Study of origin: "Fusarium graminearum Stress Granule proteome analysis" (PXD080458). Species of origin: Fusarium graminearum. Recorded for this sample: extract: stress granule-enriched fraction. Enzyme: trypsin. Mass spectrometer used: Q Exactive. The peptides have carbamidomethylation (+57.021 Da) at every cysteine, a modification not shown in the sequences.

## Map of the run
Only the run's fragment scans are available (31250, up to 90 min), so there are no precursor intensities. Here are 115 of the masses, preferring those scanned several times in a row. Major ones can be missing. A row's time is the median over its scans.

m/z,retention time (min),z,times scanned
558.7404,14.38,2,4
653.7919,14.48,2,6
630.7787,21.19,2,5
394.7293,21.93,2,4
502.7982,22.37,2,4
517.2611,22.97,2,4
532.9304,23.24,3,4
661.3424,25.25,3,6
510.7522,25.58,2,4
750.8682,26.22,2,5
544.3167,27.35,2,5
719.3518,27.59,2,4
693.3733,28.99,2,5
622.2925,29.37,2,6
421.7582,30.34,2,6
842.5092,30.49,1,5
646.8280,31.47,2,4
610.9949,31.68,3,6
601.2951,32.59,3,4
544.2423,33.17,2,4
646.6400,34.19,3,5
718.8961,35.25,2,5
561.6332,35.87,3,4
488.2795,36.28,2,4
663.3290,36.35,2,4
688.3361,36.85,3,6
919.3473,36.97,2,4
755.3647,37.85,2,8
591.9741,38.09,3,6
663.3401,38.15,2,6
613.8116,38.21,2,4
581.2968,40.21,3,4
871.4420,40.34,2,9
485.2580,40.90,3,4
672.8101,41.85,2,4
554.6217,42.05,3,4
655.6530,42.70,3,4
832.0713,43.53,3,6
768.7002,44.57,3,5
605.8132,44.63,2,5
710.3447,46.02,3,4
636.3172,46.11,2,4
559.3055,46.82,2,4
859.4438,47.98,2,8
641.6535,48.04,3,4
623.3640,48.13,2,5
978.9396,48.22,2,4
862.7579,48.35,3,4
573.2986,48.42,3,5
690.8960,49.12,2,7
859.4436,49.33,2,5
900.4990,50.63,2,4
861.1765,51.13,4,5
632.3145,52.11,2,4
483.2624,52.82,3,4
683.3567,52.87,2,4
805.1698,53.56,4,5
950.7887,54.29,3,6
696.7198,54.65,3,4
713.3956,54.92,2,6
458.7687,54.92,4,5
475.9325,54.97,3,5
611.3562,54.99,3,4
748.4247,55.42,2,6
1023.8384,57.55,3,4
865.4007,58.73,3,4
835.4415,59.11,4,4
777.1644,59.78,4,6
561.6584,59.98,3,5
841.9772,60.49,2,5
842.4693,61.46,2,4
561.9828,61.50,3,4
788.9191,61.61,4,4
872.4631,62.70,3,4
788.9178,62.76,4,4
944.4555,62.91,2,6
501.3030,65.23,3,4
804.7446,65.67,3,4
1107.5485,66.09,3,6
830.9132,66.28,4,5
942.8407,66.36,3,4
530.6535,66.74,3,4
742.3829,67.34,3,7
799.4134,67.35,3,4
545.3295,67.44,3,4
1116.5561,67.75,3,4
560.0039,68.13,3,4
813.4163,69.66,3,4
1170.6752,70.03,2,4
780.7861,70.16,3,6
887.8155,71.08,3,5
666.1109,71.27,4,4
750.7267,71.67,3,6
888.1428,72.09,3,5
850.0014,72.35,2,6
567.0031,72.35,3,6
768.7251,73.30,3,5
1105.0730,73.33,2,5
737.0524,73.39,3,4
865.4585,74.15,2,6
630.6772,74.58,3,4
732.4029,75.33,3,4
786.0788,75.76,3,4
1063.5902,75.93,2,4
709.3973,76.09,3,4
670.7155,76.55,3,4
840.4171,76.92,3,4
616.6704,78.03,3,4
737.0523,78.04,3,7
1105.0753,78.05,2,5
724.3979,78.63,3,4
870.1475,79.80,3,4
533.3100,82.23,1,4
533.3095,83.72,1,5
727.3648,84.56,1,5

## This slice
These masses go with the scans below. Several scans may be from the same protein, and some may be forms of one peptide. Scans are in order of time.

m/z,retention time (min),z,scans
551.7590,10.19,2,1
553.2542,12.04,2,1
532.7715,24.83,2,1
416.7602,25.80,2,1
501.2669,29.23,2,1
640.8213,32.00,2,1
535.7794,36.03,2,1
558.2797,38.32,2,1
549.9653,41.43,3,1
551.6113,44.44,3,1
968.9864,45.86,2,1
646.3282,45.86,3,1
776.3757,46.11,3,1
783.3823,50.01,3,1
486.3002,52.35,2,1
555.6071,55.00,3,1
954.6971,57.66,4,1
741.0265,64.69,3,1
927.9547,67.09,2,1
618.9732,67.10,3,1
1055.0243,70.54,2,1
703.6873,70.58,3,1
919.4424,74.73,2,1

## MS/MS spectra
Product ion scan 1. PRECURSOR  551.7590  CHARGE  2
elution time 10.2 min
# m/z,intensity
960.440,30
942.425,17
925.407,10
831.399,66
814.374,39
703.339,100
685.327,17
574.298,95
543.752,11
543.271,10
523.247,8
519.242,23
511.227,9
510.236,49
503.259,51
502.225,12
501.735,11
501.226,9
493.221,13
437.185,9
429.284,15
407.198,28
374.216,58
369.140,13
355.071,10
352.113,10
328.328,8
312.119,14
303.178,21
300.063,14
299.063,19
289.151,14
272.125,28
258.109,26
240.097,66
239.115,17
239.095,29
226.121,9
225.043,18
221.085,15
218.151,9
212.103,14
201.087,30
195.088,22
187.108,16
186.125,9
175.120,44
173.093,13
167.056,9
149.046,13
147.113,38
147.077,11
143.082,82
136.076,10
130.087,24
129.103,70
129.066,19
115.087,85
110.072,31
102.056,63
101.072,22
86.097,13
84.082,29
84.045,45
Putative peptide: AAEQEAEAQR, secure, 99%
Source protein: OTU domain-containing protein (FUG_LOCUS35193, A0A2H3FFM4, Gibberella zeae)
Marked peaks:
m/z 175.120: y1
m/z 303.178: y2
m/z 374.216: y3
m/z 503.259: y4
m/z 574.298: y5
m/z 703.339: y6
m/z 831.399: y7
m/z 960.440: y8
m/z 143.082: b2
m/z 272.125: b3
m/z 685.327: y6-18
m/z 814.374: y7-17
m/z 407.198: y7-18^2
m/z 942.425: y8-18
m/z 115.087: a2
m/z 173.093: internal-AE-28
m/z 201.087: internal-AE
m/z 240.097: internal-EQ-18
m/z 258.109: internal-EQ
m/z 84.045: imm E-18
m/z 101.072: imm Q
m/z 102.056: imm E

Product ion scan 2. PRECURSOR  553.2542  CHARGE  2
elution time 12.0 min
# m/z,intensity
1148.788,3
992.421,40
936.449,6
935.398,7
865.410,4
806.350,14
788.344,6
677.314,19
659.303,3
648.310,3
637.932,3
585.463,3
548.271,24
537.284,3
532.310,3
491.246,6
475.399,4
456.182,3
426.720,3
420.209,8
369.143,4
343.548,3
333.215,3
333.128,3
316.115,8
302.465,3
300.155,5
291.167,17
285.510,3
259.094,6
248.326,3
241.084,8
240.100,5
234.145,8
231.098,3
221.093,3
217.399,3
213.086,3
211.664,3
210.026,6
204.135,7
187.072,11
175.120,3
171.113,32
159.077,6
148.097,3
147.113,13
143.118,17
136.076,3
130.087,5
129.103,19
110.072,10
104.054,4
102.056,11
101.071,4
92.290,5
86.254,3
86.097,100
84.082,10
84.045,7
Putative peptide: IGEEEGAESGK, secure, 99%
Source protein: OTU domain-containing protein (FUG_LOCUS35193, A0A2H3FFM4, Gibberella zeae)
Marked peaks:
m/z 147.113: y1
m/z 204.135: y2
m/z 291.167: y3
m/z 420.209: y4
m/z 491.246: y5
m/z 548.271: y6
m/z 677.314: y7
m/z 806.350: y8
m/z 935.398: y9
m/z 992.421: y10
m/z 171.113: b2
m/z 300.155: b3
m/z 129.103: y1-18
m/z 130.087: y1-17
m/z 659.303: y7-18
m/z 788.344: y8-18
m/z 143.118: a2
m/z 159.077: internal-GE-28
m/z 187.072: internal-GE
m/z 231.098: internal-EE-28
m/z 241.084: internal-EE-18
m/z 259.094: internal-EE
m/z 316.115: internal-GEE
m/z 84.045: imm E-18
m/z 84.082: imm K-17
m/z 86.097: imm L/I
m/z 102.056: imm E

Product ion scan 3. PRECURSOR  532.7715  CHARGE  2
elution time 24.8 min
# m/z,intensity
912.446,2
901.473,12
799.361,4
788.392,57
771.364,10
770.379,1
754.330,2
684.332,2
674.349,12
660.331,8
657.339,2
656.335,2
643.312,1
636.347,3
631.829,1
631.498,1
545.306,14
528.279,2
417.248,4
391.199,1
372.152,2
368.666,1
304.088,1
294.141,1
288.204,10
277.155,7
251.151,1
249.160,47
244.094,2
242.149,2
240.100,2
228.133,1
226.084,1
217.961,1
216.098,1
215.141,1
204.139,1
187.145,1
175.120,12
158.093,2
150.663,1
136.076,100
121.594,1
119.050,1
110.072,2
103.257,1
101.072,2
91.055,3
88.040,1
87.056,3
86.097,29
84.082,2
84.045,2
Putative peptide: YLNEQEIR, secure, 99%
Source protein: Isopentenyl-diphosphate delta-isomerase IDI1 (IDI1, I1RZ92, Gibberella zeae)
Marked peaks:
m/z 175.120: y1
m/z 288.204: y2
m/z 417.248: y3
m/z 545.306: y4
m/z 674.349: y5
m/z 788.392: y6
m/z 901.473: y7
m/z 277.155: b2
m/z 391.199: b3
m/z 158.093: y1-17
m/z 528.279: y4-17
m/z 656.335: y5-18
m/z 770.379: y6-18
m/z 771.364: y6-17
m/z 249.160: a2
m/z 216.098: internal-NE-28
m/z 226.084: internal-NE-18
m/z 244.094: internal-NE
m/z 372.152: internal-NEQ
m/z 84.045: imm E-18
m/z 86.097: imm L/I
m/z 87.056: imm N
m/z 101.072: imm Q
m/z 136.076: imm Y

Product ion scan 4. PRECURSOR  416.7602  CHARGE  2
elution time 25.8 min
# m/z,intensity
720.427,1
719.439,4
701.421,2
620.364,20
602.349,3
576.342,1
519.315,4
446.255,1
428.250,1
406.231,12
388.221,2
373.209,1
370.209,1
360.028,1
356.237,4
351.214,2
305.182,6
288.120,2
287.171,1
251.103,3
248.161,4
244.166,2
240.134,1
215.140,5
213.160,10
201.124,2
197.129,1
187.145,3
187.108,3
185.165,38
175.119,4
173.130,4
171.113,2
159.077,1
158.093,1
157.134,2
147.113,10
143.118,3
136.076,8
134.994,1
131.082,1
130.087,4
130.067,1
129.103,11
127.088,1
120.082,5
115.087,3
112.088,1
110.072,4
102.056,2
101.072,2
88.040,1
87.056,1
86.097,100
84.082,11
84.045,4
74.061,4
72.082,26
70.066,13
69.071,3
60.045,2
Putative peptide: IVTLTGTK, secure, 99%
Source protein: NmrA-like domain-containing protein (MDCFG202_LOCUS25487, A0A4U9EY29, Gibberella zeae)
Marked peaks:
m/z 147.113: y1
m/z 248.161: y2
m/z 305.182: y3
m/z 406.231: y4
m/z 519.315: y5
m/z 620.364: y6
m/z 719.439: y7
m/z 213.160: b2
m/z 129.103: y1-18
m/z 130.087: y1-17
m/z 287.171: y3-18
m/z 388.221: y4-18
m/z 602.349: y6-18
m/z 701.421: y7-18
m/z 351.214: y7-18^2
m/z 185.165: a2
m/z 131.082: internal-TG-28
m/z 159.077: internal-TG
m/z 173.130: internal-VT-28
m/z 187.145: internal-TL-28
m/z 197.129: internal-TL-18
m/z 201.124: internal-VT
m/z 215.140: internal-TL
m/z 373.209: internal-TLTG
m/z 72.082: imm V
m/z 74.061: imm T
m/z 84.082: imm K-17
m/z 86.097: imm L/I

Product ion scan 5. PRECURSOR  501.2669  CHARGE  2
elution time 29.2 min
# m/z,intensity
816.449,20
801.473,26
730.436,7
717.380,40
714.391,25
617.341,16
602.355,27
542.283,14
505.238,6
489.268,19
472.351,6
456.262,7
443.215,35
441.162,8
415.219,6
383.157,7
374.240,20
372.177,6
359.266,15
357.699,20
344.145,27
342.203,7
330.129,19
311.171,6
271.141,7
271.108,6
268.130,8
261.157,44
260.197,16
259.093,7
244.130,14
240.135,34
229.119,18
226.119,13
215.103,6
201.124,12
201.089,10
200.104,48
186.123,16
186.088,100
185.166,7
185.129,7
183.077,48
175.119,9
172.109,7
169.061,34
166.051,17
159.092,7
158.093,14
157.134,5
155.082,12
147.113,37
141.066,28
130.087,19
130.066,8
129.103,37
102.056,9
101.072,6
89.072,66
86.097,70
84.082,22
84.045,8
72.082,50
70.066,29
Putative peptide: ANVDLDINK, secure, 99%
Source protein: Isopentenyl-diphosphate delta-isomerase IDI1 (IDI1, I1RZ92, Gibberella zeae)
Marked peaks:
m/z 147.113: y1
m/z 261.157: y2
m/z 374.240: y3
m/z 489.268: y4
m/z 602.355: y5
m/z 717.380: y6
m/z 816.449: y7
m/z 186.088: b2
m/z 129.103: y1-18
m/z 130.087: y1-17
m/z 244.130: y2-17
m/z 169.061: b2-17
m/z 268.130: b3-17
m/z 383.157: b4-17
m/z 158.093: a2
m/z 201.124: internal-DL-28
m/z 215.103: internal-VD
m/z 229.119: internal-DL
m/z 342.203: internal-LDI
m/z 344.145: internal-DLD
m/z 443.215: internal-VDLD
m/z 72.082: imm V
m/z 84.082: imm K-17
m/z 86.097: imm L/I
Probably co-isolated: AQAEEIVIK, 2+, precursor 500.79. Ions: b2 200.104, y2 260.197, b3 271.141, y3 359.266, y4 472.351, y6 730.436, y7 801.473

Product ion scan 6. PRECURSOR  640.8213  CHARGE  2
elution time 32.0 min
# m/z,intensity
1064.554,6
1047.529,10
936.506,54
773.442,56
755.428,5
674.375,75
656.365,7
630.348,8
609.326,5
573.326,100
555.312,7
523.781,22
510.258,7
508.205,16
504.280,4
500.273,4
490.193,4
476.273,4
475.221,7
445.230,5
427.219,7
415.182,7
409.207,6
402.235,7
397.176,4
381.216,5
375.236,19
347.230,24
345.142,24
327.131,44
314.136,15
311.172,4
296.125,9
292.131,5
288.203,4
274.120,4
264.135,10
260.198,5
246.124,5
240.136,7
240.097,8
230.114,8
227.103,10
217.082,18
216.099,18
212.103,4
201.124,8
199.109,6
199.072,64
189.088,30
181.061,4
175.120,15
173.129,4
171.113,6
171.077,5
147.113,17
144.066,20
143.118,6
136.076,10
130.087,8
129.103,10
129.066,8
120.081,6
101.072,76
Putative peptide: DTQYVTPESLK, secure, 99%
Source protein: Isopentenyl-diphosphate delta-isomerase IDI1 (IDI1, I1RZ92, Gibberella zeae)
Marked peaks:
m/z 147.113: y1
m/z 260.198: y2
m/z 347.230: y3
m/z 476.273: y4
m/z 573.326: y5
m/z 674.375: y6
m/z 773.442: y7
m/z 936.506: y8
m/z 217.082: b2
m/z 345.142: b3
m/z 508.205: b4
m/z 129.103: y1-18
m/z 130.087: y1-17
m/z 555.312: y5-18
m/z 656.365: y6-18
m/z 755.428: y7-18
m/z 1047.529: y9-17
m/z 523.781: y9-18^2
m/z 199.072: b2-18
m/z 327.131: b3-18
m/z 490.193: b4-18
m/z 189.088: a2
m/z 171.113: internal-TP-28
m/z 173.129: internal-VT-28
m/z 199.109: internal-TP
m/z 201.124: internal-VT
m/z 212.103: internal-TQ-18
m/z 227.103: internal-PE
m/z 230.114: internal-TQ
m/z 264.135: internal-QY-28
m/z 292.131: internal-QY
m/z 296.125: internal-PES-18
m/z 314.136: internal-PES
m/z 415.182: internal-TPES
m/z 427.219: internal-VTPE
m/z 101.072: imm Q
m/z 136.076: imm Y

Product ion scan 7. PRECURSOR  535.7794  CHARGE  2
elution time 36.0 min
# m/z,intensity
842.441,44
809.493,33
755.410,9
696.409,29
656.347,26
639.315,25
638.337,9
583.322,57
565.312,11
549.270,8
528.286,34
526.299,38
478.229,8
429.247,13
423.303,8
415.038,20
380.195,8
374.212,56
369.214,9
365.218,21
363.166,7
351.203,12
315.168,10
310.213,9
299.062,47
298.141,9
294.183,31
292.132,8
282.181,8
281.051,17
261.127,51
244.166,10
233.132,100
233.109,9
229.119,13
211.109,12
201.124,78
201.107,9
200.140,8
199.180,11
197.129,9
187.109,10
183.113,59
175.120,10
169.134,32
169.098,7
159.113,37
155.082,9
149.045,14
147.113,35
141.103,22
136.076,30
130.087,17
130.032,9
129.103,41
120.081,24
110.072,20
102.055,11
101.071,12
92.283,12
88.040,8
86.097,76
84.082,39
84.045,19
Putative peptide: EVSVQYAFK, secure, 99%
Source protein: RRM domain-containing protein (FUG_LOCUS421430, A0A2H3HU05, Gibberella zeae)
Marked peaks:
m/z 147.113: y1
m/z 294.183: y2
m/z 365.218: y3
m/z 528.286: y4
m/z 656.347: y5
m/z 755.410: y6
m/z 842.441: y7
m/z 229.119: b2
m/z 129.103: y1-18
m/z 130.087: y1-17
m/z 639.315: y5-17
m/z 211.109: b2-18
m/z 298.141: b3-18
m/z 102.055: a1
m/z 201.124: a2
m/z 315.168: internal-SVQ
m/z 363.166: internal-QYA
m/z 478.229: internal-SVQY
m/z 84.045: imm E-18
m/z 84.082: imm K-17
m/z 101.071: imm Q
m/z 120.081: imm F
m/z 136.076: imm Y
Probably co-isolated: M(ox)ILIGPPGAGK, 2+, precursor 535.31. Ions: b2 261.127, b3 374.212, y5 429.247, y6 526.299, y7 583.322, y8 696.409, y9 809.493

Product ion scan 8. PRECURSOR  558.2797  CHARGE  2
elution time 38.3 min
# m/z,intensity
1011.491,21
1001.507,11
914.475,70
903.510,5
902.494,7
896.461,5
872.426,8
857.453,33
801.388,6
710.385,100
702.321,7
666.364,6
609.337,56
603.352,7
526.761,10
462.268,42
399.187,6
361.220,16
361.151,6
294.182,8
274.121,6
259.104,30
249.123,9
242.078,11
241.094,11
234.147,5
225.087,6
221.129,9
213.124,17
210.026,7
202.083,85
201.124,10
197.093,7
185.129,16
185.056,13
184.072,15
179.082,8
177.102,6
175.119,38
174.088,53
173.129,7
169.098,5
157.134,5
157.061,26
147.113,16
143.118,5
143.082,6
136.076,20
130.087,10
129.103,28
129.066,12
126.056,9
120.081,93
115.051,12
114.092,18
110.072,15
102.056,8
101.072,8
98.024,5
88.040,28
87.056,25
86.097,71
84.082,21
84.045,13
Putative peptide: NSGFTFTSVR, secure, 99%
Source protein: NmrA-like domain-containing protein (MDCFG202_LOCUS25487, A0A4U9EY29, Gibberella zeae)
Marked peaks:
m/z 175.119: y1
m/z 361.220: y3
m/z 462.268: y4
m/z 609.337: y5
m/z 710.385: y6
m/z 857.453: y7
m/z 914.475: y8
m/z 1001.507: y9
m/z 202.083: b2
m/z 259.104: b3
m/z 896.461: y8-18
m/z 184.072: b2-18
m/z 185.056: b2-17
m/z 241.094: b3-18
m/z 242.078: b3-17
m/z 87.056: a1
m/z 174.088: a2
m/z 221.129: internal-FT-28
m/z 249.123: internal-FT
m/z 120.081: imm F

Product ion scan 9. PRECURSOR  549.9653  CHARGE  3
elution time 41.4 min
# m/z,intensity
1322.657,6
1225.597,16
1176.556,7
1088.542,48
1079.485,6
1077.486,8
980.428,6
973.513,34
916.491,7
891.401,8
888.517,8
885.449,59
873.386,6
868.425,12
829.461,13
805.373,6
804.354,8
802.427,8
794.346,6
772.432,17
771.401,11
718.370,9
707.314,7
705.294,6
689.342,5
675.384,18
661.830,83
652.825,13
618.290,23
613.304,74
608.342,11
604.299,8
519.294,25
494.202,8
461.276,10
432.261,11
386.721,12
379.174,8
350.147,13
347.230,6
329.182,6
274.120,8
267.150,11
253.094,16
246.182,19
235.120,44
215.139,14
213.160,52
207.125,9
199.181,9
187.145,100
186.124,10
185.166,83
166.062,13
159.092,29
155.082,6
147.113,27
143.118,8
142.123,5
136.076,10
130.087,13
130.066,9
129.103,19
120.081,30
Putative peptide: VLIPHDGSGPGVSWVK, secure, 99%
Source protein: NmrA-like domain-containing protein (MDCFG202_LOCUS25487, A0A4U9EY29, Gibberella zeae)
Marked peaks:
m/z 147.113: y1
m/z 246.182: y2
m/z 432.261: y3
m/z 519.294: y4
m/z 772.432: y7
m/z 386.721: y7^2
m/z 829.461: y8
m/z 916.491: y9
m/z 1088.542: y11
m/z 1225.597: y12
m/z 613.304: y12^2
m/z 1322.657: y13
m/z 661.830: y13^2
m/z 718.370: y14^2
m/z 213.160: b2
m/z 675.384: b6
m/z 973.513: b10
m/z 129.103: y1-18
m/z 130.087: y1-17
m/z 604.299: y12-18^2
m/z 652.825: y13-18^2
m/z 185.166: a2
m/z 155.082: internal-GP
m/z 207.125: internal-PH-28
m/z 235.120: internal-PH
m/z 253.094: internal-HD
m/z 274.120: internal-SW
m/z 350.147: internal-PHD
m/z 494.202: internal-PHDGS
m/z 159.092: imm W

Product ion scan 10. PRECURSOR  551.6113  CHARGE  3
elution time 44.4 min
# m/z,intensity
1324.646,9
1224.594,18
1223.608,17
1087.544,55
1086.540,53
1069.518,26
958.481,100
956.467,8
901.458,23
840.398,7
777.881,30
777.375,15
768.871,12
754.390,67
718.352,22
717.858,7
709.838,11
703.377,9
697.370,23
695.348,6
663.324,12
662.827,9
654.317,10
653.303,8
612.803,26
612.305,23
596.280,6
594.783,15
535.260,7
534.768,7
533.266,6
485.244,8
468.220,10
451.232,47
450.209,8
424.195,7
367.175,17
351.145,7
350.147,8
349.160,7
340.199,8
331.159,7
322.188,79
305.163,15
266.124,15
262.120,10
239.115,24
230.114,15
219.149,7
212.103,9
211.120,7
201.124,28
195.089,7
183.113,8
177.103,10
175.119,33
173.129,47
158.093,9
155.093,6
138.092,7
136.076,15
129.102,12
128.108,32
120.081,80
Putative peptide: VTQTHQGFGFVEFR, secure, 99%
Source protein: RRM domain-containing protein (FUG_LOCUS421430, A0A2H3HU05, Gibberella zeae)
Marked peaks:
m/z 175.119: y1
m/z 322.188: y2
m/z 451.232: y3
m/z 697.370: y5
m/z 754.390: y6
m/z 901.458: y7
m/z 958.481: y8
m/z 1086.540: y9
m/z 1223.608: y10
m/z 612.305: y10^2
m/z 1324.646: y11
m/z 662.827: y11^2
m/z 777.375: y13^2
m/z 201.124: b2
m/z 695.348: b6
m/z 956.467: b9
m/z 158.093: y1-17
m/z 305.163: y2-17
m/z 1069.518: y9-17
m/z 534.768: y9-18^2
m/z 535.260: y9-17^2
m/z 654.317: y11-17^2
m/z 717.858: y12-18^2
m/z 768.871: y13-17^2
m/z 183.113: b2-18
m/z 173.129: a2
m/z 211.120: internal-TH-28
m/z 212.103: internal-TQ-18
m/z 230.114: internal-TQ
m/z 239.115: internal-TH
m/z 262.120: internal-GFG
m/z 266.124: internal-HQ
m/z 349.160: internal-QTH-18
m/z 367.175: internal-QTH
m/z 424.195: internal-THQG
m/z 468.220: internal-TQTH
m/z 120.081: imm F
m/z 612.803: y10^2 isotope
m/z 663.324: y11^2 isotope
m/z 1087.544: y9 isotope

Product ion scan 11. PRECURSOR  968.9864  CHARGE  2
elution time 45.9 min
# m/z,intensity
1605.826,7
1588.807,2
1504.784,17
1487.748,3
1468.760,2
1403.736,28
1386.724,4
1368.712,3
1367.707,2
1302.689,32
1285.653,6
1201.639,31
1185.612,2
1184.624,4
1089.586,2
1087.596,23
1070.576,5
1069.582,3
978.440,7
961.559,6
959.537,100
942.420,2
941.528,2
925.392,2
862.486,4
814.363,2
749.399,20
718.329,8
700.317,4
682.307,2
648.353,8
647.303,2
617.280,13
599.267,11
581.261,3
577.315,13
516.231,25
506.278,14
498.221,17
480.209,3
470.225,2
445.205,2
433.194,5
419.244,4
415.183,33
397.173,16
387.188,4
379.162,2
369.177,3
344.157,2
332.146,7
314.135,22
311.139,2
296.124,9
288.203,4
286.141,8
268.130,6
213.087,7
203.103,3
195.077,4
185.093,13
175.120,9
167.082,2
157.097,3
Putative peptide: (ac)-STTTTTTNQPITAASMLR, secure, 99%
Source protein: a variant or close relative of Isopentenyl-diphosphate delta-isomerase IDI1 (IDI1, I1RZ92, Gibberella zeae)
Marked peaks:
m/z 175.120: y1
m/z 288.203: y2
m/z 419.244: y3
m/z 506.278: y4
m/z 577.315: y5
m/z 648.353: y6
m/z 749.399: y7
m/z 862.486: y8
m/z 959.537: y9
m/z 1087.596: y10
m/z 1201.639: y11
m/z 1302.689: y12
m/z 1403.736: y13
m/z 1504.784: y14
m/z 1605.826: y15
m/z 332.146: b3
m/z 433.194: b4
m/z 978.440: b9
m/z 941.528: y9-18
m/z 1069.582: y10-18
m/z 1070.576: y10-17
m/z 1184.624: y11-17
m/z 1285.653: y12-17
m/z 1487.748: y14-17
m/z 1588.807: y15-17
m/z 213.087: b2-18
m/z 314.135: b3-18
m/z 415.183: b4-18
m/z 516.231: b5-18
m/z 617.280: b6-18
m/z 718.329: b7-18
m/z 203.103: a2
m/z 344.157: internal-TNQ
m/z 445.205: internal-TTNQ

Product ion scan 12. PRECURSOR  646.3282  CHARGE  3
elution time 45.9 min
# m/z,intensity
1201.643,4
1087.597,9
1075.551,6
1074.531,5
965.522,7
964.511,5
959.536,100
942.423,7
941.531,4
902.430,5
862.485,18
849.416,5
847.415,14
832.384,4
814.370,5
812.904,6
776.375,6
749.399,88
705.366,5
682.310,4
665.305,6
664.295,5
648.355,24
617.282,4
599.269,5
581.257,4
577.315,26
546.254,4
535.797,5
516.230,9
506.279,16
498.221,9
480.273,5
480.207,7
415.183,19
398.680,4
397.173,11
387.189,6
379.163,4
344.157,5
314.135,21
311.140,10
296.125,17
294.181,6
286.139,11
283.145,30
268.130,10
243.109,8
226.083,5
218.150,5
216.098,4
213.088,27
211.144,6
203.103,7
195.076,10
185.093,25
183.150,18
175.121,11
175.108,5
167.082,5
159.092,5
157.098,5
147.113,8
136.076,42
Same neutral mass as scan 11, in a different charge state and at about the same time. Shared peaks include scan 11's y4, y5, y6, y7, y8, y9, y10 and y11.
Putative peptide: (ac)-STTTTTTNQPITAASMLR, secure, 99%
Source protein: a variant or close relative of Isopentenyl-diphosphate delta-isomerase IDI1 (IDI1, I1RZ92, Gibberella zeae)
Marked peaks:
m/z 175.121: y1
m/z 506.279: y4
m/z 577.315: y5
m/z 648.355: y6
m/z 749.399: y7
m/z 862.485: y8
m/z 959.536: y9
m/z 480.273: y9^2
m/z 1087.597: y10
m/z 1201.643: y11
m/z 941.531: y9-18
m/z 213.088: b2-18
m/z 314.135: b3-18
m/z 415.183: b4-18
m/z 516.230: b5-18
m/z 617.282: b6-18
m/z 203.103: a2
m/z 183.150: internal-PI-28
m/z 211.144: internal-PI
m/z 216.098: internal-TN
m/z 243.109: internal-NQ
m/z 344.157: internal-TNQ

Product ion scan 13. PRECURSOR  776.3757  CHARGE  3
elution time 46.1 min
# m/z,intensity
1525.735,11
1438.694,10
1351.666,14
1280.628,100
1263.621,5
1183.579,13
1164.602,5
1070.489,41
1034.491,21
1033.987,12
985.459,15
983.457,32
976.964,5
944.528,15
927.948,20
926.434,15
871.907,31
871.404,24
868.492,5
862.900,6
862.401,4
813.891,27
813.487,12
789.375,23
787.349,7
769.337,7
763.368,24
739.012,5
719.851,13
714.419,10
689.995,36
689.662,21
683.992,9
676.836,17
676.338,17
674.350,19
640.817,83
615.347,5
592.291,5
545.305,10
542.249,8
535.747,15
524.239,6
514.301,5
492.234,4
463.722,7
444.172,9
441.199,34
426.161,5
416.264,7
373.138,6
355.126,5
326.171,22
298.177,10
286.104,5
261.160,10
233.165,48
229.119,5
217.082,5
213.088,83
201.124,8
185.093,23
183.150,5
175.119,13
Putative peptide: LFPDIDTSSAPLSGHDEEQIR, secure, 99%
Source protein: Isopentenyl-diphosphate delta-isomerase IDI1 (IDI1, I1RZ92, Gibberella zeae)
Marked peaks:
m/z 175.119: y1
m/z 416.264: y3
m/z 545.305: y4
m/z 674.350: y5
m/z 789.375: y6
m/z 926.434: y7
m/z 463.722: y7^2
m/z 983.457: y8
m/z 492.234: y8^2
m/z 1070.489: y9
m/z 535.747: y9^2
m/z 1183.579: y10
m/z 592.291: y10^2
m/z 1280.628: y11
m/z 640.817: y11^2
m/z 1351.666: y12
m/z 676.338: y12^2
m/z 1438.694: y13
m/z 719.851: y13^2
m/z 1525.735: y14
m/z 763.368: y14^2
m/z 813.891: y15^2
m/z 871.404: y16^2
m/z 927.948: y17^2
m/z 985.459: y18^2
m/z 1033.987: y19^2
m/z 689.662: y19^3
m/z 261.160: b2
m/z 862.401: y16-18^2
m/z 862.900: y16-17^2
m/z 233.165: a2
m/z 185.093: internal-PD-28
m/z 201.124: internal-LS
m/z 213.088: internal-PD
m/z 217.082: internal-DT
m/z 229.119: internal-DI
m/z 298.177: internal-PLS
m/z 326.171: internal-PDI
m/z 441.199: internal-PDID
m/z 542.249: internal-PDIDT
m/z 676.836: y12^2 isotope
m/z 689.995: y19^3 isotope
m/z 871.907: y16^2 isotope
m/z 1034.491: y19^2 isotope

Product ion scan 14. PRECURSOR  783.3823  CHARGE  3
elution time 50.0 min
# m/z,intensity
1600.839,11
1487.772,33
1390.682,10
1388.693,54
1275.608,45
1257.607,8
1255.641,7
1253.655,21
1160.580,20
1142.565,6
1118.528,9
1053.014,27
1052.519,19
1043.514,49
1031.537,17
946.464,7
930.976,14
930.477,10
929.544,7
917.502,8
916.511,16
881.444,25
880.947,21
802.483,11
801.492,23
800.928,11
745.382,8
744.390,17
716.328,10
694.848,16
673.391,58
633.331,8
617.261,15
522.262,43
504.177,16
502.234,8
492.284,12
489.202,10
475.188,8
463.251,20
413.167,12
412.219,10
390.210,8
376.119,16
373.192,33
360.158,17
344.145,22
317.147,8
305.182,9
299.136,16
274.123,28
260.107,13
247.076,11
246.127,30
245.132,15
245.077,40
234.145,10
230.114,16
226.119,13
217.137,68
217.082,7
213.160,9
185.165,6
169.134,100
Putative peptide: LMDEVCIVLDEDDKPIGTASK, secure, 99%
Source protein: Isopentenyl-diphosphate delta-isomerase IDI1 (IDI1, I1RZ92, Gibberella zeae)
Marked peaks:
m/z 234.145: y2
m/z 305.182: y3
m/z 463.251: y5
m/z 673.391: y7
m/z 801.492: y8
m/z 916.511: y9
m/z 1031.537: y10
m/z 1160.580: y11
m/z 1275.608: y12
m/z 1388.693: y13
m/z 694.848: y13^2
m/z 1487.772: y14
m/z 744.390: y14^2
m/z 1600.839: y15
m/z 800.928: y15^2
m/z 880.947: y16^2
m/z 930.477: y17^2
m/z 1052.519: y19^2
m/z 245.132: b2
m/z 360.158: b3
m/z 489.202: b4
m/z 1142.565: y11-18
m/z 1257.607: y12-18
m/z 1043.514: y19-18^2
m/z 217.137: a2
m/z 185.165: internal-IV-28
m/z 213.160: internal-IV
m/z 217.082: internal-DE-28
m/z 245.077: internal-DE
m/z 246.127: internal-CI-28
m/z 247.076: internal-MD
m/z 260.107: internal-VC
m/z 274.123: internal-CI
m/z 344.145: internal-DEV
m/z 373.192: internal-VCI
m/z 376.119: internal-MDE
m/z 475.188: internal-MDEV
m/z 502.234: internal-EVCI
m/z 504.177: internal-DEVC
m/z 881.444: y16^2 isotope
m/z 930.976: y17^2 isotope
m/z 1053.014: y19^2 isotope
Probably co-isolated: TQSLPPPSLPQLVAEQSTPIPPTDKDSQR, 4+, precursor 782.66. Ions: b2 230.114, b3 317.147, y3 390.210, y5 633.331, y8 946.464, y11 1253.655

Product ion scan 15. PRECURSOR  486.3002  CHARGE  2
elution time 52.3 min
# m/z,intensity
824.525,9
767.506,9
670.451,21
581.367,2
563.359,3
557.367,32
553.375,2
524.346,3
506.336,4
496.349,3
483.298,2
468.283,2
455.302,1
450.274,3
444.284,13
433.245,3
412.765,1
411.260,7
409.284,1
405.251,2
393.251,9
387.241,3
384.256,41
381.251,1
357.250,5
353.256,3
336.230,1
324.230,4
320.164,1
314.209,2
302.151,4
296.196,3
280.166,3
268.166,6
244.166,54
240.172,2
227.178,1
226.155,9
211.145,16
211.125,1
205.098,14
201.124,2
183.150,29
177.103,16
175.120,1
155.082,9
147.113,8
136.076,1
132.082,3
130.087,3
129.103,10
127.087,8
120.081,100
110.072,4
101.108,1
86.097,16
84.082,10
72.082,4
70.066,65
Putative peptide: FGPLLSLPK, secure, 99%
Source protein: RRM domain-containing protein (FUG_LOCUS421430, A0A2H3HU05, Gibberella zeae)
Marked peaks:
m/z 147.113: y1
m/z 244.166: y2
m/z 357.250: y3
m/z 444.284: y4
m/z 557.367: y5
m/z 670.451: y6
m/z 767.506: y7
m/z 384.256: y7^2
m/z 824.525: y8
m/z 412.765: y8^2
m/z 205.098: b2
m/z 302.151: b3
m/z 129.103: y1-18
m/z 130.087: y1-17
m/z 226.155: y2-18
m/z 177.103: a2
m/z 127.087: internal-GP-28
m/z 155.082: internal-GP
m/z 183.150: internal-PL-28
m/z 201.124: internal-LS
m/z 211.145: internal-PL
m/z 227.178: internal-LL
m/z 268.166: internal-GPL
m/z 296.196: internal-LLS-18
m/z 314.209: internal-LLS
m/z 324.230: internal-PLL
m/z 381.251: internal-GPLL
m/z 411.260: internal-PLLS
m/z 524.346: internal-PLLSL
m/z 70.066: imm P
m/z 84.082: imm K-17
m/z 86.097: imm L/I
m/z 101.108: imm K
m/z 120.081: imm F

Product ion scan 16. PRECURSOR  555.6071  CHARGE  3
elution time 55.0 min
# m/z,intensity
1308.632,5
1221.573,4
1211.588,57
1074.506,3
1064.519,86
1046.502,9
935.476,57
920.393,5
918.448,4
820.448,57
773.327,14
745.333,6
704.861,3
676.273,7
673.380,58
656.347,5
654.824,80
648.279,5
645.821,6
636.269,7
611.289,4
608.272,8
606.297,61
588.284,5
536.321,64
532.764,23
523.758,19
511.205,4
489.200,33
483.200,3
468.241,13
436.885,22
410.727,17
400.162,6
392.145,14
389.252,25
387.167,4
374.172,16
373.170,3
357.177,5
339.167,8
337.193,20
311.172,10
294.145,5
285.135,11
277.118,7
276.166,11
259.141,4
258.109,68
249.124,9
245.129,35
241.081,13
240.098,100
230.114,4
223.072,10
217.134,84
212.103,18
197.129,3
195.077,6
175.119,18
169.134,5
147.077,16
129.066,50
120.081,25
Putative peptide: EQVPFEDFHFLTR, secure, 99%
Source protein: Isopentenyl-diphosphate delta-isomerase IDI1 (IDI1, I1RZ92, Gibberella zeae)
Marked peaks:
m/z 175.119: y1
m/z 276.166: y2
m/z 389.252: y3
m/z 536.321: y4
m/z 673.380: y5
m/z 337.193: y5^2
m/z 820.448: y6
m/z 410.727: y6^2
m/z 935.476: y7
m/z 468.241: y7^2
m/z 1064.519: y8
m/z 532.764: y8^2
m/z 1211.588: y9
m/z 606.297: y9^2
m/z 1308.632: y10
m/z 654.824: y10^2
m/z 436.885: y10^3
m/z 258.109: b2
m/z 357.177: b3
m/z 259.141: y2-17
m/z 656.347: y5-17
m/z 918.448: y7-17
m/z 1046.502: y8-18
m/z 523.758: y8-18^2
m/z 645.821: y10-18^2
m/z 240.098: b2-18
m/z 241.081: b2-17
m/z 339.167: b3-18
m/z 230.114: a2
m/z 169.134: internal-VP-28
m/z 197.129: internal-VP
m/z 217.134: internal-PF-28
m/z 245.129: internal-PF
m/z 249.124: internal-FE-28
m/z 277.118: internal-FE
m/z 285.135: internal-FH
m/z 374.172: internal-PFE
m/z 392.145: internal-FED
m/z 400.162: internal-DFH
m/z 489.200: internal-PFED
m/z 636.269: internal-PFEDF
m/z 773.327: internal-PFEDFH
m/z 120.081: imm F

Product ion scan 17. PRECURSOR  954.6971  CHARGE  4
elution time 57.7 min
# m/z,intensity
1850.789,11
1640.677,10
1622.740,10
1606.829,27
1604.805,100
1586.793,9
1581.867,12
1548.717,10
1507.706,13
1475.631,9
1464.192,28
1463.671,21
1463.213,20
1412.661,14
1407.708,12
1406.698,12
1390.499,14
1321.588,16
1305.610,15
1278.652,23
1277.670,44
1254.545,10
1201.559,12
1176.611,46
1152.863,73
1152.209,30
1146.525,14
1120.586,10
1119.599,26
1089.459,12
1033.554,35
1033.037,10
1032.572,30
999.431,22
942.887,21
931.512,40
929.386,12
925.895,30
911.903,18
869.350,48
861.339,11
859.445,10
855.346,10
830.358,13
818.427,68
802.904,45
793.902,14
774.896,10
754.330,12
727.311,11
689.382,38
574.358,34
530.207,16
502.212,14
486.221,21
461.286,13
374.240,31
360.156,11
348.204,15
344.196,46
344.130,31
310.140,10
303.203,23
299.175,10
Putative peptide: ITFPDMWTNTCCSHPLHIPTETGSTLEDSIAGVK, secure, 99%
Source protein: Isopentenyl-diphosphate delta-isomerase IDI1 (IDI1, I1RZ92, Gibberella zeae)
Marked peaks:
m/z 303.203: y3
m/z 374.240: y4
m/z 574.358: y6
m/z 689.382: y7
m/z 818.427: y8
m/z 931.512: y9
m/z 1032.572: y10
m/z 1119.599: y11
m/z 1176.611: y12
m/z 1277.670: y13
m/z 1406.698: y14
m/z 1604.805: y16
m/z 802.904: y16^2
m/z 859.445: y17^2
m/z 1033.037: y20^2
m/z 1412.661: y26^2
m/z 1463.213: y27^2
m/z 1152.209: y31^3
m/z 1586.793: y16-18
m/z 793.902: y16-18^2
m/z 344.196: b3-18
m/z 1089.459: b9-17
m/z 1146.525: b19-17^2
m/z 344.130: internal-PDM
m/z 348.204: internal-HPL
m/z 360.156: internal-FPD
m/z 461.286: internal-PLHI
m/z 486.221: internal-PTETG
m/z 530.207: internal-PDMW
m/z 1407.708: y14 isotope

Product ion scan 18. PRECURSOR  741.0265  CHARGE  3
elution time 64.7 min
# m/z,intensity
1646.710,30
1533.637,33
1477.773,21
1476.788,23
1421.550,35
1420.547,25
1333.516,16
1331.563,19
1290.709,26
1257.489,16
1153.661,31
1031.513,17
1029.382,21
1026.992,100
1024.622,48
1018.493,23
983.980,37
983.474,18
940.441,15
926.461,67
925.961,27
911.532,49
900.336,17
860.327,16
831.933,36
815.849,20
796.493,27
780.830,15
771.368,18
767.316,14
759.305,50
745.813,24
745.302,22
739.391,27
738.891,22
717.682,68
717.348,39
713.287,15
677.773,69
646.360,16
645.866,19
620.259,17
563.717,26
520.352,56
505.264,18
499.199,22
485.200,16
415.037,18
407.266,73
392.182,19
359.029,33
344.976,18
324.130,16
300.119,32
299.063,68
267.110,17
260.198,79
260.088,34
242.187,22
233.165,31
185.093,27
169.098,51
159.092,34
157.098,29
Putative peptide: APSDGMWGEHEIDYILFIK, secure, 99%
Source protein: Isopentenyl-diphosphate delta-isomerase IDI1 (IDI1, I1RZ92, Gibberella zeae)
Marked peaks:
m/z 260.198: y2
m/z 407.266: y3
m/z 520.352: y4
m/z 796.493: y6
m/z 911.532: y7
m/z 1024.622: y8
m/z 1153.661: y9
m/z 1290.709: y10
m/z 645.866: y10^2
m/z 1476.788: y12
m/z 738.891: y12^2
m/z 831.933: y13^2
m/z 925.961: y15^2
m/z 983.474: y16^2
m/z 1026.992: y17^2
m/z 717.348: y18^3
m/z 169.098: b2
m/z 745.302: b7
m/z 713.287: b13^2
m/z 242.187: y2-18
m/z 1018.493: y17-17^2
m/z 260.088: internal-SDG
m/z 300.119: internal-PSD
m/z 324.130: internal-GEH
m/z 392.182: internal-IDY
m/z 505.264: internal-IDYI
m/z 159.092: imm W
m/z 717.682: y18^3 isotope
m/z 739.391: y12^2 isotope
m/z 983.980: y16^2 isotope

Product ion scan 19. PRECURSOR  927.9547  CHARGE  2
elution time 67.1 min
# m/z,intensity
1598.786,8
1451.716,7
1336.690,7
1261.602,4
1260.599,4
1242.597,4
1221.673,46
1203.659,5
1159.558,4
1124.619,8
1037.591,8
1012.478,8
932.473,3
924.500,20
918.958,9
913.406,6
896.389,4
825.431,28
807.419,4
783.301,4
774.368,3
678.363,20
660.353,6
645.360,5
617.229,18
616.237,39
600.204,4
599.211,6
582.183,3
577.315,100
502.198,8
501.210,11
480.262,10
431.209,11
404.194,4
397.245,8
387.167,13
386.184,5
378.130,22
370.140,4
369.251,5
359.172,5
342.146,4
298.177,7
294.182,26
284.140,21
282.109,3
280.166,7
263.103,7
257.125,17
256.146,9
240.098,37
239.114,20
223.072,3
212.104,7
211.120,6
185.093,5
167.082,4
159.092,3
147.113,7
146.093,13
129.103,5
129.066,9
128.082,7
Putative peptide: QQFDDPSLVFTPWFK, secure, 99%
Source protein: Isopentenyl-diphosphate delta-isomerase IDI1 (IDI1, I1RZ92, Gibberella zeae)
Marked peaks:
m/z 147.113: y1
m/z 294.182: y2
m/z 480.262: y3
m/z 577.315: y4
m/z 678.363: y5
m/z 825.431: y6
m/z 924.500: y7
m/z 1037.591: y8
m/z 1124.619: y9
m/z 1221.673: y10
m/z 1336.690: y11
m/z 1451.716: y12
m/z 1598.786: y13
m/z 257.125: b2
m/z 404.194: b3
m/z 129.103: y1-18
m/z 660.353: y5-18
m/z 807.419: y6-18
m/z 1203.659: y10-18
m/z 239.114: b2-18
m/z 240.098: b2-17
m/z 386.184: b3-18
m/z 387.167: b3-17
m/z 501.210: b4-18
m/z 502.198: b4-17
m/z 616.237: b5-18
m/z 617.229: b5-17
m/z 913.406: b8-18
m/z 1012.478: b9-18
m/z 1260.599: b11-18
m/z 918.958: parent-18^2
m/z 167.082: internal-PS-18
m/z 185.093: internal-PS
m/z 256.146: internal-PW-28
m/z 263.103: internal-FD
m/z 280.166: internal-PSL-18
m/z 284.140: internal-PW
m/z 298.177: internal-PSL
m/z 378.130: internal-FDD
m/z 397.245: internal-PSLV
m/z 431.209: internal-PWF
m/z 645.360: internal-PSLVFT
m/z 159.092: imm W
m/z 1261.602: b11-18 isotope

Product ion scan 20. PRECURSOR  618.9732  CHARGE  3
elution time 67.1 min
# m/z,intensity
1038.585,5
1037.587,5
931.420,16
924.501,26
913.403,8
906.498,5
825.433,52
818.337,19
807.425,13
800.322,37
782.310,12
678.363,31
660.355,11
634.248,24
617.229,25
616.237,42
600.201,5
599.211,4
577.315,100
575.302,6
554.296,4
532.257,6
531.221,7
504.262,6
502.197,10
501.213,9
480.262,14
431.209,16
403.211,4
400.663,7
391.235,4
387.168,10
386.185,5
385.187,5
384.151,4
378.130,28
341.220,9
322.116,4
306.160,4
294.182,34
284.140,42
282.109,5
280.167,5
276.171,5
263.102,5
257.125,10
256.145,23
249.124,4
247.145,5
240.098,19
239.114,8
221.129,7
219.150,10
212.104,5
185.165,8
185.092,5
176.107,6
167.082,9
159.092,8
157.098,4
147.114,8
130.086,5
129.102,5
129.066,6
The same neutral mass as scan 19, at another charge and at about the same time. The peaks in common include scan 19's y1, y2, y3, y4, y5, y6, y7 and y8.
Putative peptide: QQFDDPSLVFTPWFK, secure, 99%
Source protein: Isopentenyl-diphosphate delta-isomerase IDI1 (IDI1, I1RZ92, Gibberella zeae)
Marked peaks:
m/z 147.114: y1
m/z 294.182: y2
m/z 480.262: y3
m/z 577.315: y4
m/z 678.363: y5
m/z 825.433: y6
m/z 924.501: y7
m/z 1037.587: y8
m/z 257.125: b2
m/z 634.248: b5
m/z 818.337: b7
m/z 931.420: b8
m/z 129.102: y1-18
m/z 130.086: y1-17
m/z 276.171: y2-18
m/z 660.355: y5-18
m/z 807.425: y6-18
m/z 906.498: y7-18
m/z 554.296: y9-17^2
m/z 239.114: b2-18
m/z 240.098: b2-17
m/z 386.185: b3-18
m/z 387.168: b3-17
m/z 501.213: b4-18
m/z 502.197: b4-17
m/z 616.237: b5-18
m/z 800.322: b7-18
m/z 913.403: b8-18
m/z 157.098: internal-PS-28
m/z 167.082: internal-PS-18
m/z 185.092: internal-PS
m/z 219.150: internal-VF-28
m/z 221.129: internal-FT-28
m/z 247.145: internal-VF
m/z 249.124: internal-FT
m/z 256.145: internal-PW-28
m/z 263.102: internal-FD
m/z 284.140: internal-PW
m/z 378.130: internal-FDD
m/z 385.187: internal-TPW
m/z 431.209: internal-PWF
m/z 532.257: internal-FTPW
m/z 159.092: imm W
m/z 1038.585: y8 isotope

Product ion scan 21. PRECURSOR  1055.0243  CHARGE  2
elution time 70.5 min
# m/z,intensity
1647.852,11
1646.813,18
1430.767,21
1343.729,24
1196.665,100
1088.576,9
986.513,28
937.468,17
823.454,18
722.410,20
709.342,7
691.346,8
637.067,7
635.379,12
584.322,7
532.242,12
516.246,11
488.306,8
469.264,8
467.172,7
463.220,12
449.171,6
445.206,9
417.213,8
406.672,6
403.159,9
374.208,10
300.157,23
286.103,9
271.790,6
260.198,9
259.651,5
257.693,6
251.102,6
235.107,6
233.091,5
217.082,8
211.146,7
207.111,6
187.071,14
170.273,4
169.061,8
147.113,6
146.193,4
Putative peptide: EGLYSESFPIYTSFLDLK, secure, 99%
Source protein: NmrA-like domain-containing protein (MDCFG202_LOCUS25487, A0A4U9EY29, Gibberella zeae)
Marked peaks:
m/z 147.113: y1
m/z 260.198: y2
m/z 488.306: y4
m/z 635.379: y5
m/z 722.410: y6
m/z 823.454: y7
m/z 986.513: y8
m/z 1196.665: y10
m/z 1343.729: y11
m/z 1430.767: y12
m/z 1646.813: y14
m/z 187.071: b2
m/z 300.157: b3
m/z 463.220: b4
m/z 169.061: b2-18
m/z 445.206: b4-18
m/z 532.242: b5-18
m/z 207.111: internal-SF-28
m/z 211.146: internal-PI
m/z 217.082: internal-SE
m/z 233.091: internal-YS-18
m/z 235.107: internal-SF
m/z 251.102: internal-YS
m/z 374.208: internal-PIY

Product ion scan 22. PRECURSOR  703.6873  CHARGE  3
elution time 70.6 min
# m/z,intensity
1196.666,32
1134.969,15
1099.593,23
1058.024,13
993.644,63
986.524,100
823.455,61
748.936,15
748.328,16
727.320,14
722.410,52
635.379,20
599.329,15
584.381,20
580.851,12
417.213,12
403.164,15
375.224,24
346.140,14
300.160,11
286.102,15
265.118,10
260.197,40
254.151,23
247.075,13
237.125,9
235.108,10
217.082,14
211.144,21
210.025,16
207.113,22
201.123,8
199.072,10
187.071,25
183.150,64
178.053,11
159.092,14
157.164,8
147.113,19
The same neutral mass as scan 21, at another charge and at about the same time. Recurring here: that scan's b3, y1, y2, y5, y6, y7, y8 and y10.
Putative peptide: EGLYSESFPIYTSFLDLK, secure, 99%
Source protein: NmrA-like domain-containing protein (MDCFG202_LOCUS25487, A0A4U9EY29, Gibberella zeae)
Marked peaks:
m/z 147.113: y1
m/z 260.197: y2
m/z 375.224: y3
m/z 635.379: y5
m/z 722.410: y6
m/z 823.455: y7
m/z 986.524: y8
m/z 1099.593: y9
m/z 1196.666: y10
m/z 187.071: b2
m/z 300.160: b3
m/z 748.328: b7-18
m/z 183.150: internal-PI-28
m/z 199.072: internal-SE-18
m/z 207.113: internal-SF-28
m/z 211.144: internal-PI
m/z 217.082: internal-SE
m/z 235.108: internal-SF
m/z 237.125: internal-YT-28
m/z 265.118: internal-YT

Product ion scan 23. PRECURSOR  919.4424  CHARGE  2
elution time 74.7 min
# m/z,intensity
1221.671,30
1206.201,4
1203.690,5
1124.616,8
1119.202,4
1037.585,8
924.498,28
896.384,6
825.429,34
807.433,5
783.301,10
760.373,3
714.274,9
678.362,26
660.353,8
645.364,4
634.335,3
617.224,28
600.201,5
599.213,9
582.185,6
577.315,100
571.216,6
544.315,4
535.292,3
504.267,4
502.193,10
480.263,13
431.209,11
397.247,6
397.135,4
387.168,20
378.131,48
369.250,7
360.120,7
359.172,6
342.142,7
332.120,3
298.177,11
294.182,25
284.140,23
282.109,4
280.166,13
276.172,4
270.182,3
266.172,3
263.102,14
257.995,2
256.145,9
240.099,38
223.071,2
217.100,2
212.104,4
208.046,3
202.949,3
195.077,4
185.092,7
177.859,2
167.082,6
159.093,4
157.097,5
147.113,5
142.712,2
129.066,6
Relative to scan 19, this peptide measures about 17.02 Da lighter. Recurring here: scan 19's y3, y4, y5, y6, y7, y8, y9 and y10. Shifted by that mass: that scan's b2 to 240.099, b3 to 387.168.
Putative peptide: (pyro)-QQFDDPSLVFTPWFK, secure, 99%
Source protein: Isopentenyl-diphosphate delta-isomerase IDI1 (IDI1, I1RZ92, Gibberella zeae)
Marked peaks:
m/z 147.113: y1
m/z 294.182: y2
m/z 480.263: y3
m/z 577.315: y4
m/z 678.362: y5
m/z 825.429: y6
m/z 924.498: y7
m/z 1037.585: y8
m/z 1124.616: y9
m/z 1221.671: y10
m/z 240.099: b2
m/z 387.168: b3
m/z 502.193: b4
m/z 617.224: b5
m/z 714.274: b6
m/z 276.172: y2-18
m/z 660.353: y5-18
m/z 223.071: b2-17
m/z 599.213: b5-18
m/z 600.201: b5-17
m/z 783.301: b7-18
m/z 896.384: b8-18
m/z 212.104: a2
m/z 359.172: a3
m/z 157.097: internal-PS-28
m/z 167.082: internal-PS-18
m/z 185.092: internal-PS
m/z 256.145: internal-PW-28
m/z 263.102: internal-FD
m/z 280.166: internal-PSL-18
m/z 284.140: internal-PW
m/z 298.177: internal-PSL
m/z 378.131: internal-FDD
m/z 397.247: internal-PSLV
m/z 431.209: internal-PWF
m/z 544.315: internal-PSLVF
m/z 645.364: internal-PSLVFT
m/z 159.093: imm W

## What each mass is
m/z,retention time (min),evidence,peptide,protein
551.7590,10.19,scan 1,AAEQEAEAQR,OTU domain-containing protein (A0A2H3FFM4)
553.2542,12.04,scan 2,IGEEEGAESGK,OTU domain-containing protein (A0A2H3FFM4)
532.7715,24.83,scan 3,YLNEQEIR,IDI1
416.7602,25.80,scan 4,IVTLTGTK,NmrA-like domain-containing protein (A0A4U9EY29)
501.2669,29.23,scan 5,ANVDLDINK,IDI1
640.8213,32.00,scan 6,DTQYVTPESLK,IDI1
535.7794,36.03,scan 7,EVSVQYAFK,RRM domain-containing protein (A0A2H3HU05)
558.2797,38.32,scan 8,NSGFTFTSVR,NmrA-like domain-containing protein (A0A4U9EY29)
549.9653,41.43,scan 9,VLIPHDGSGPGVSWVK,NmrA-like domain-containing protein (A0A4U9EY29)
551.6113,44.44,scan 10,VTQTHQGFGFVEFR,RRM domain-containing protein (A0A2H3HU05)
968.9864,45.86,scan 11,(ac)-STTTTTTNQPITAASMLR,a variant or close relative of IDI1
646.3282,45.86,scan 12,(ac)-STTTTTTNQPITAASMLR,a variant or close relative of IDI1
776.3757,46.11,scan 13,LFPDIDTSSAPLSGHDEEQIR,IDI1
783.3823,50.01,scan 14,LMDEVCIVLDEDDKPIGTASK,IDI1
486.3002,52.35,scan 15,FGPLLSLPK,RRM domain-containing protein (A0A2H3HU05)
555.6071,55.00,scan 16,EQVPFEDFHFLTR,IDI1
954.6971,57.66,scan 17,ITFPDMWTNTCCSHPLHIPTETGSTLEDSIAGVK,IDI1
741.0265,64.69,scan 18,APSDGMWGEHEIDYILFIK,IDI1
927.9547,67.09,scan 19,QQFDDPSLVFTPWFK,IDI1
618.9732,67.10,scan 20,QQFDDPSLVFTPWFK,IDI1
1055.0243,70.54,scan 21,EGLYSESFPIYTSFLDLK,NmrA-like domain-containing protein (A0A4U9EY29)
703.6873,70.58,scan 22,EGLYSESFPIYTSFLDLK,NmrA-like domain-containing protein (A0A4U9EY29)
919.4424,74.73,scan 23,(pyro)-QQFDDPSLVFTPWFK,IDI1

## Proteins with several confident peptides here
- Scans 1 and 2: 2 peptides of OTU domain-containing protein (FUG_LOCUS35193, A0A2H3FFM4, Gibberella zeae). These scans cover residues 130-139 and 271-281 of its 305 residues.
- Scans 3, 5, 6, 11, 12, 13, 14, 16, 17, 18, 19, 20 and 23: 10 peptides of Isopentenyl-diphosphate delta-isomerase IDI1 (IDI1, I1RZ92, Gibberella zeae) or of its close relatives.
- Scans 4, 8, 9, 21 and 22: 4 peptides of NmrA-like domain-containing protein (MDCFG202_LOCUS25487, A0A4U9EY29, Gibberella zeae). These scans cover residues 141-168, 174-189 and 217-224 of its 312 residues.
- Scans 7, 10 and 15: 3 peptides of RRM domain-containing protein (FUG_LOCUS421430, A0A2H3HU05, Gibberella zeae). These scans cover residues 49-62, 124-132 and 171-179 of its 357 residues.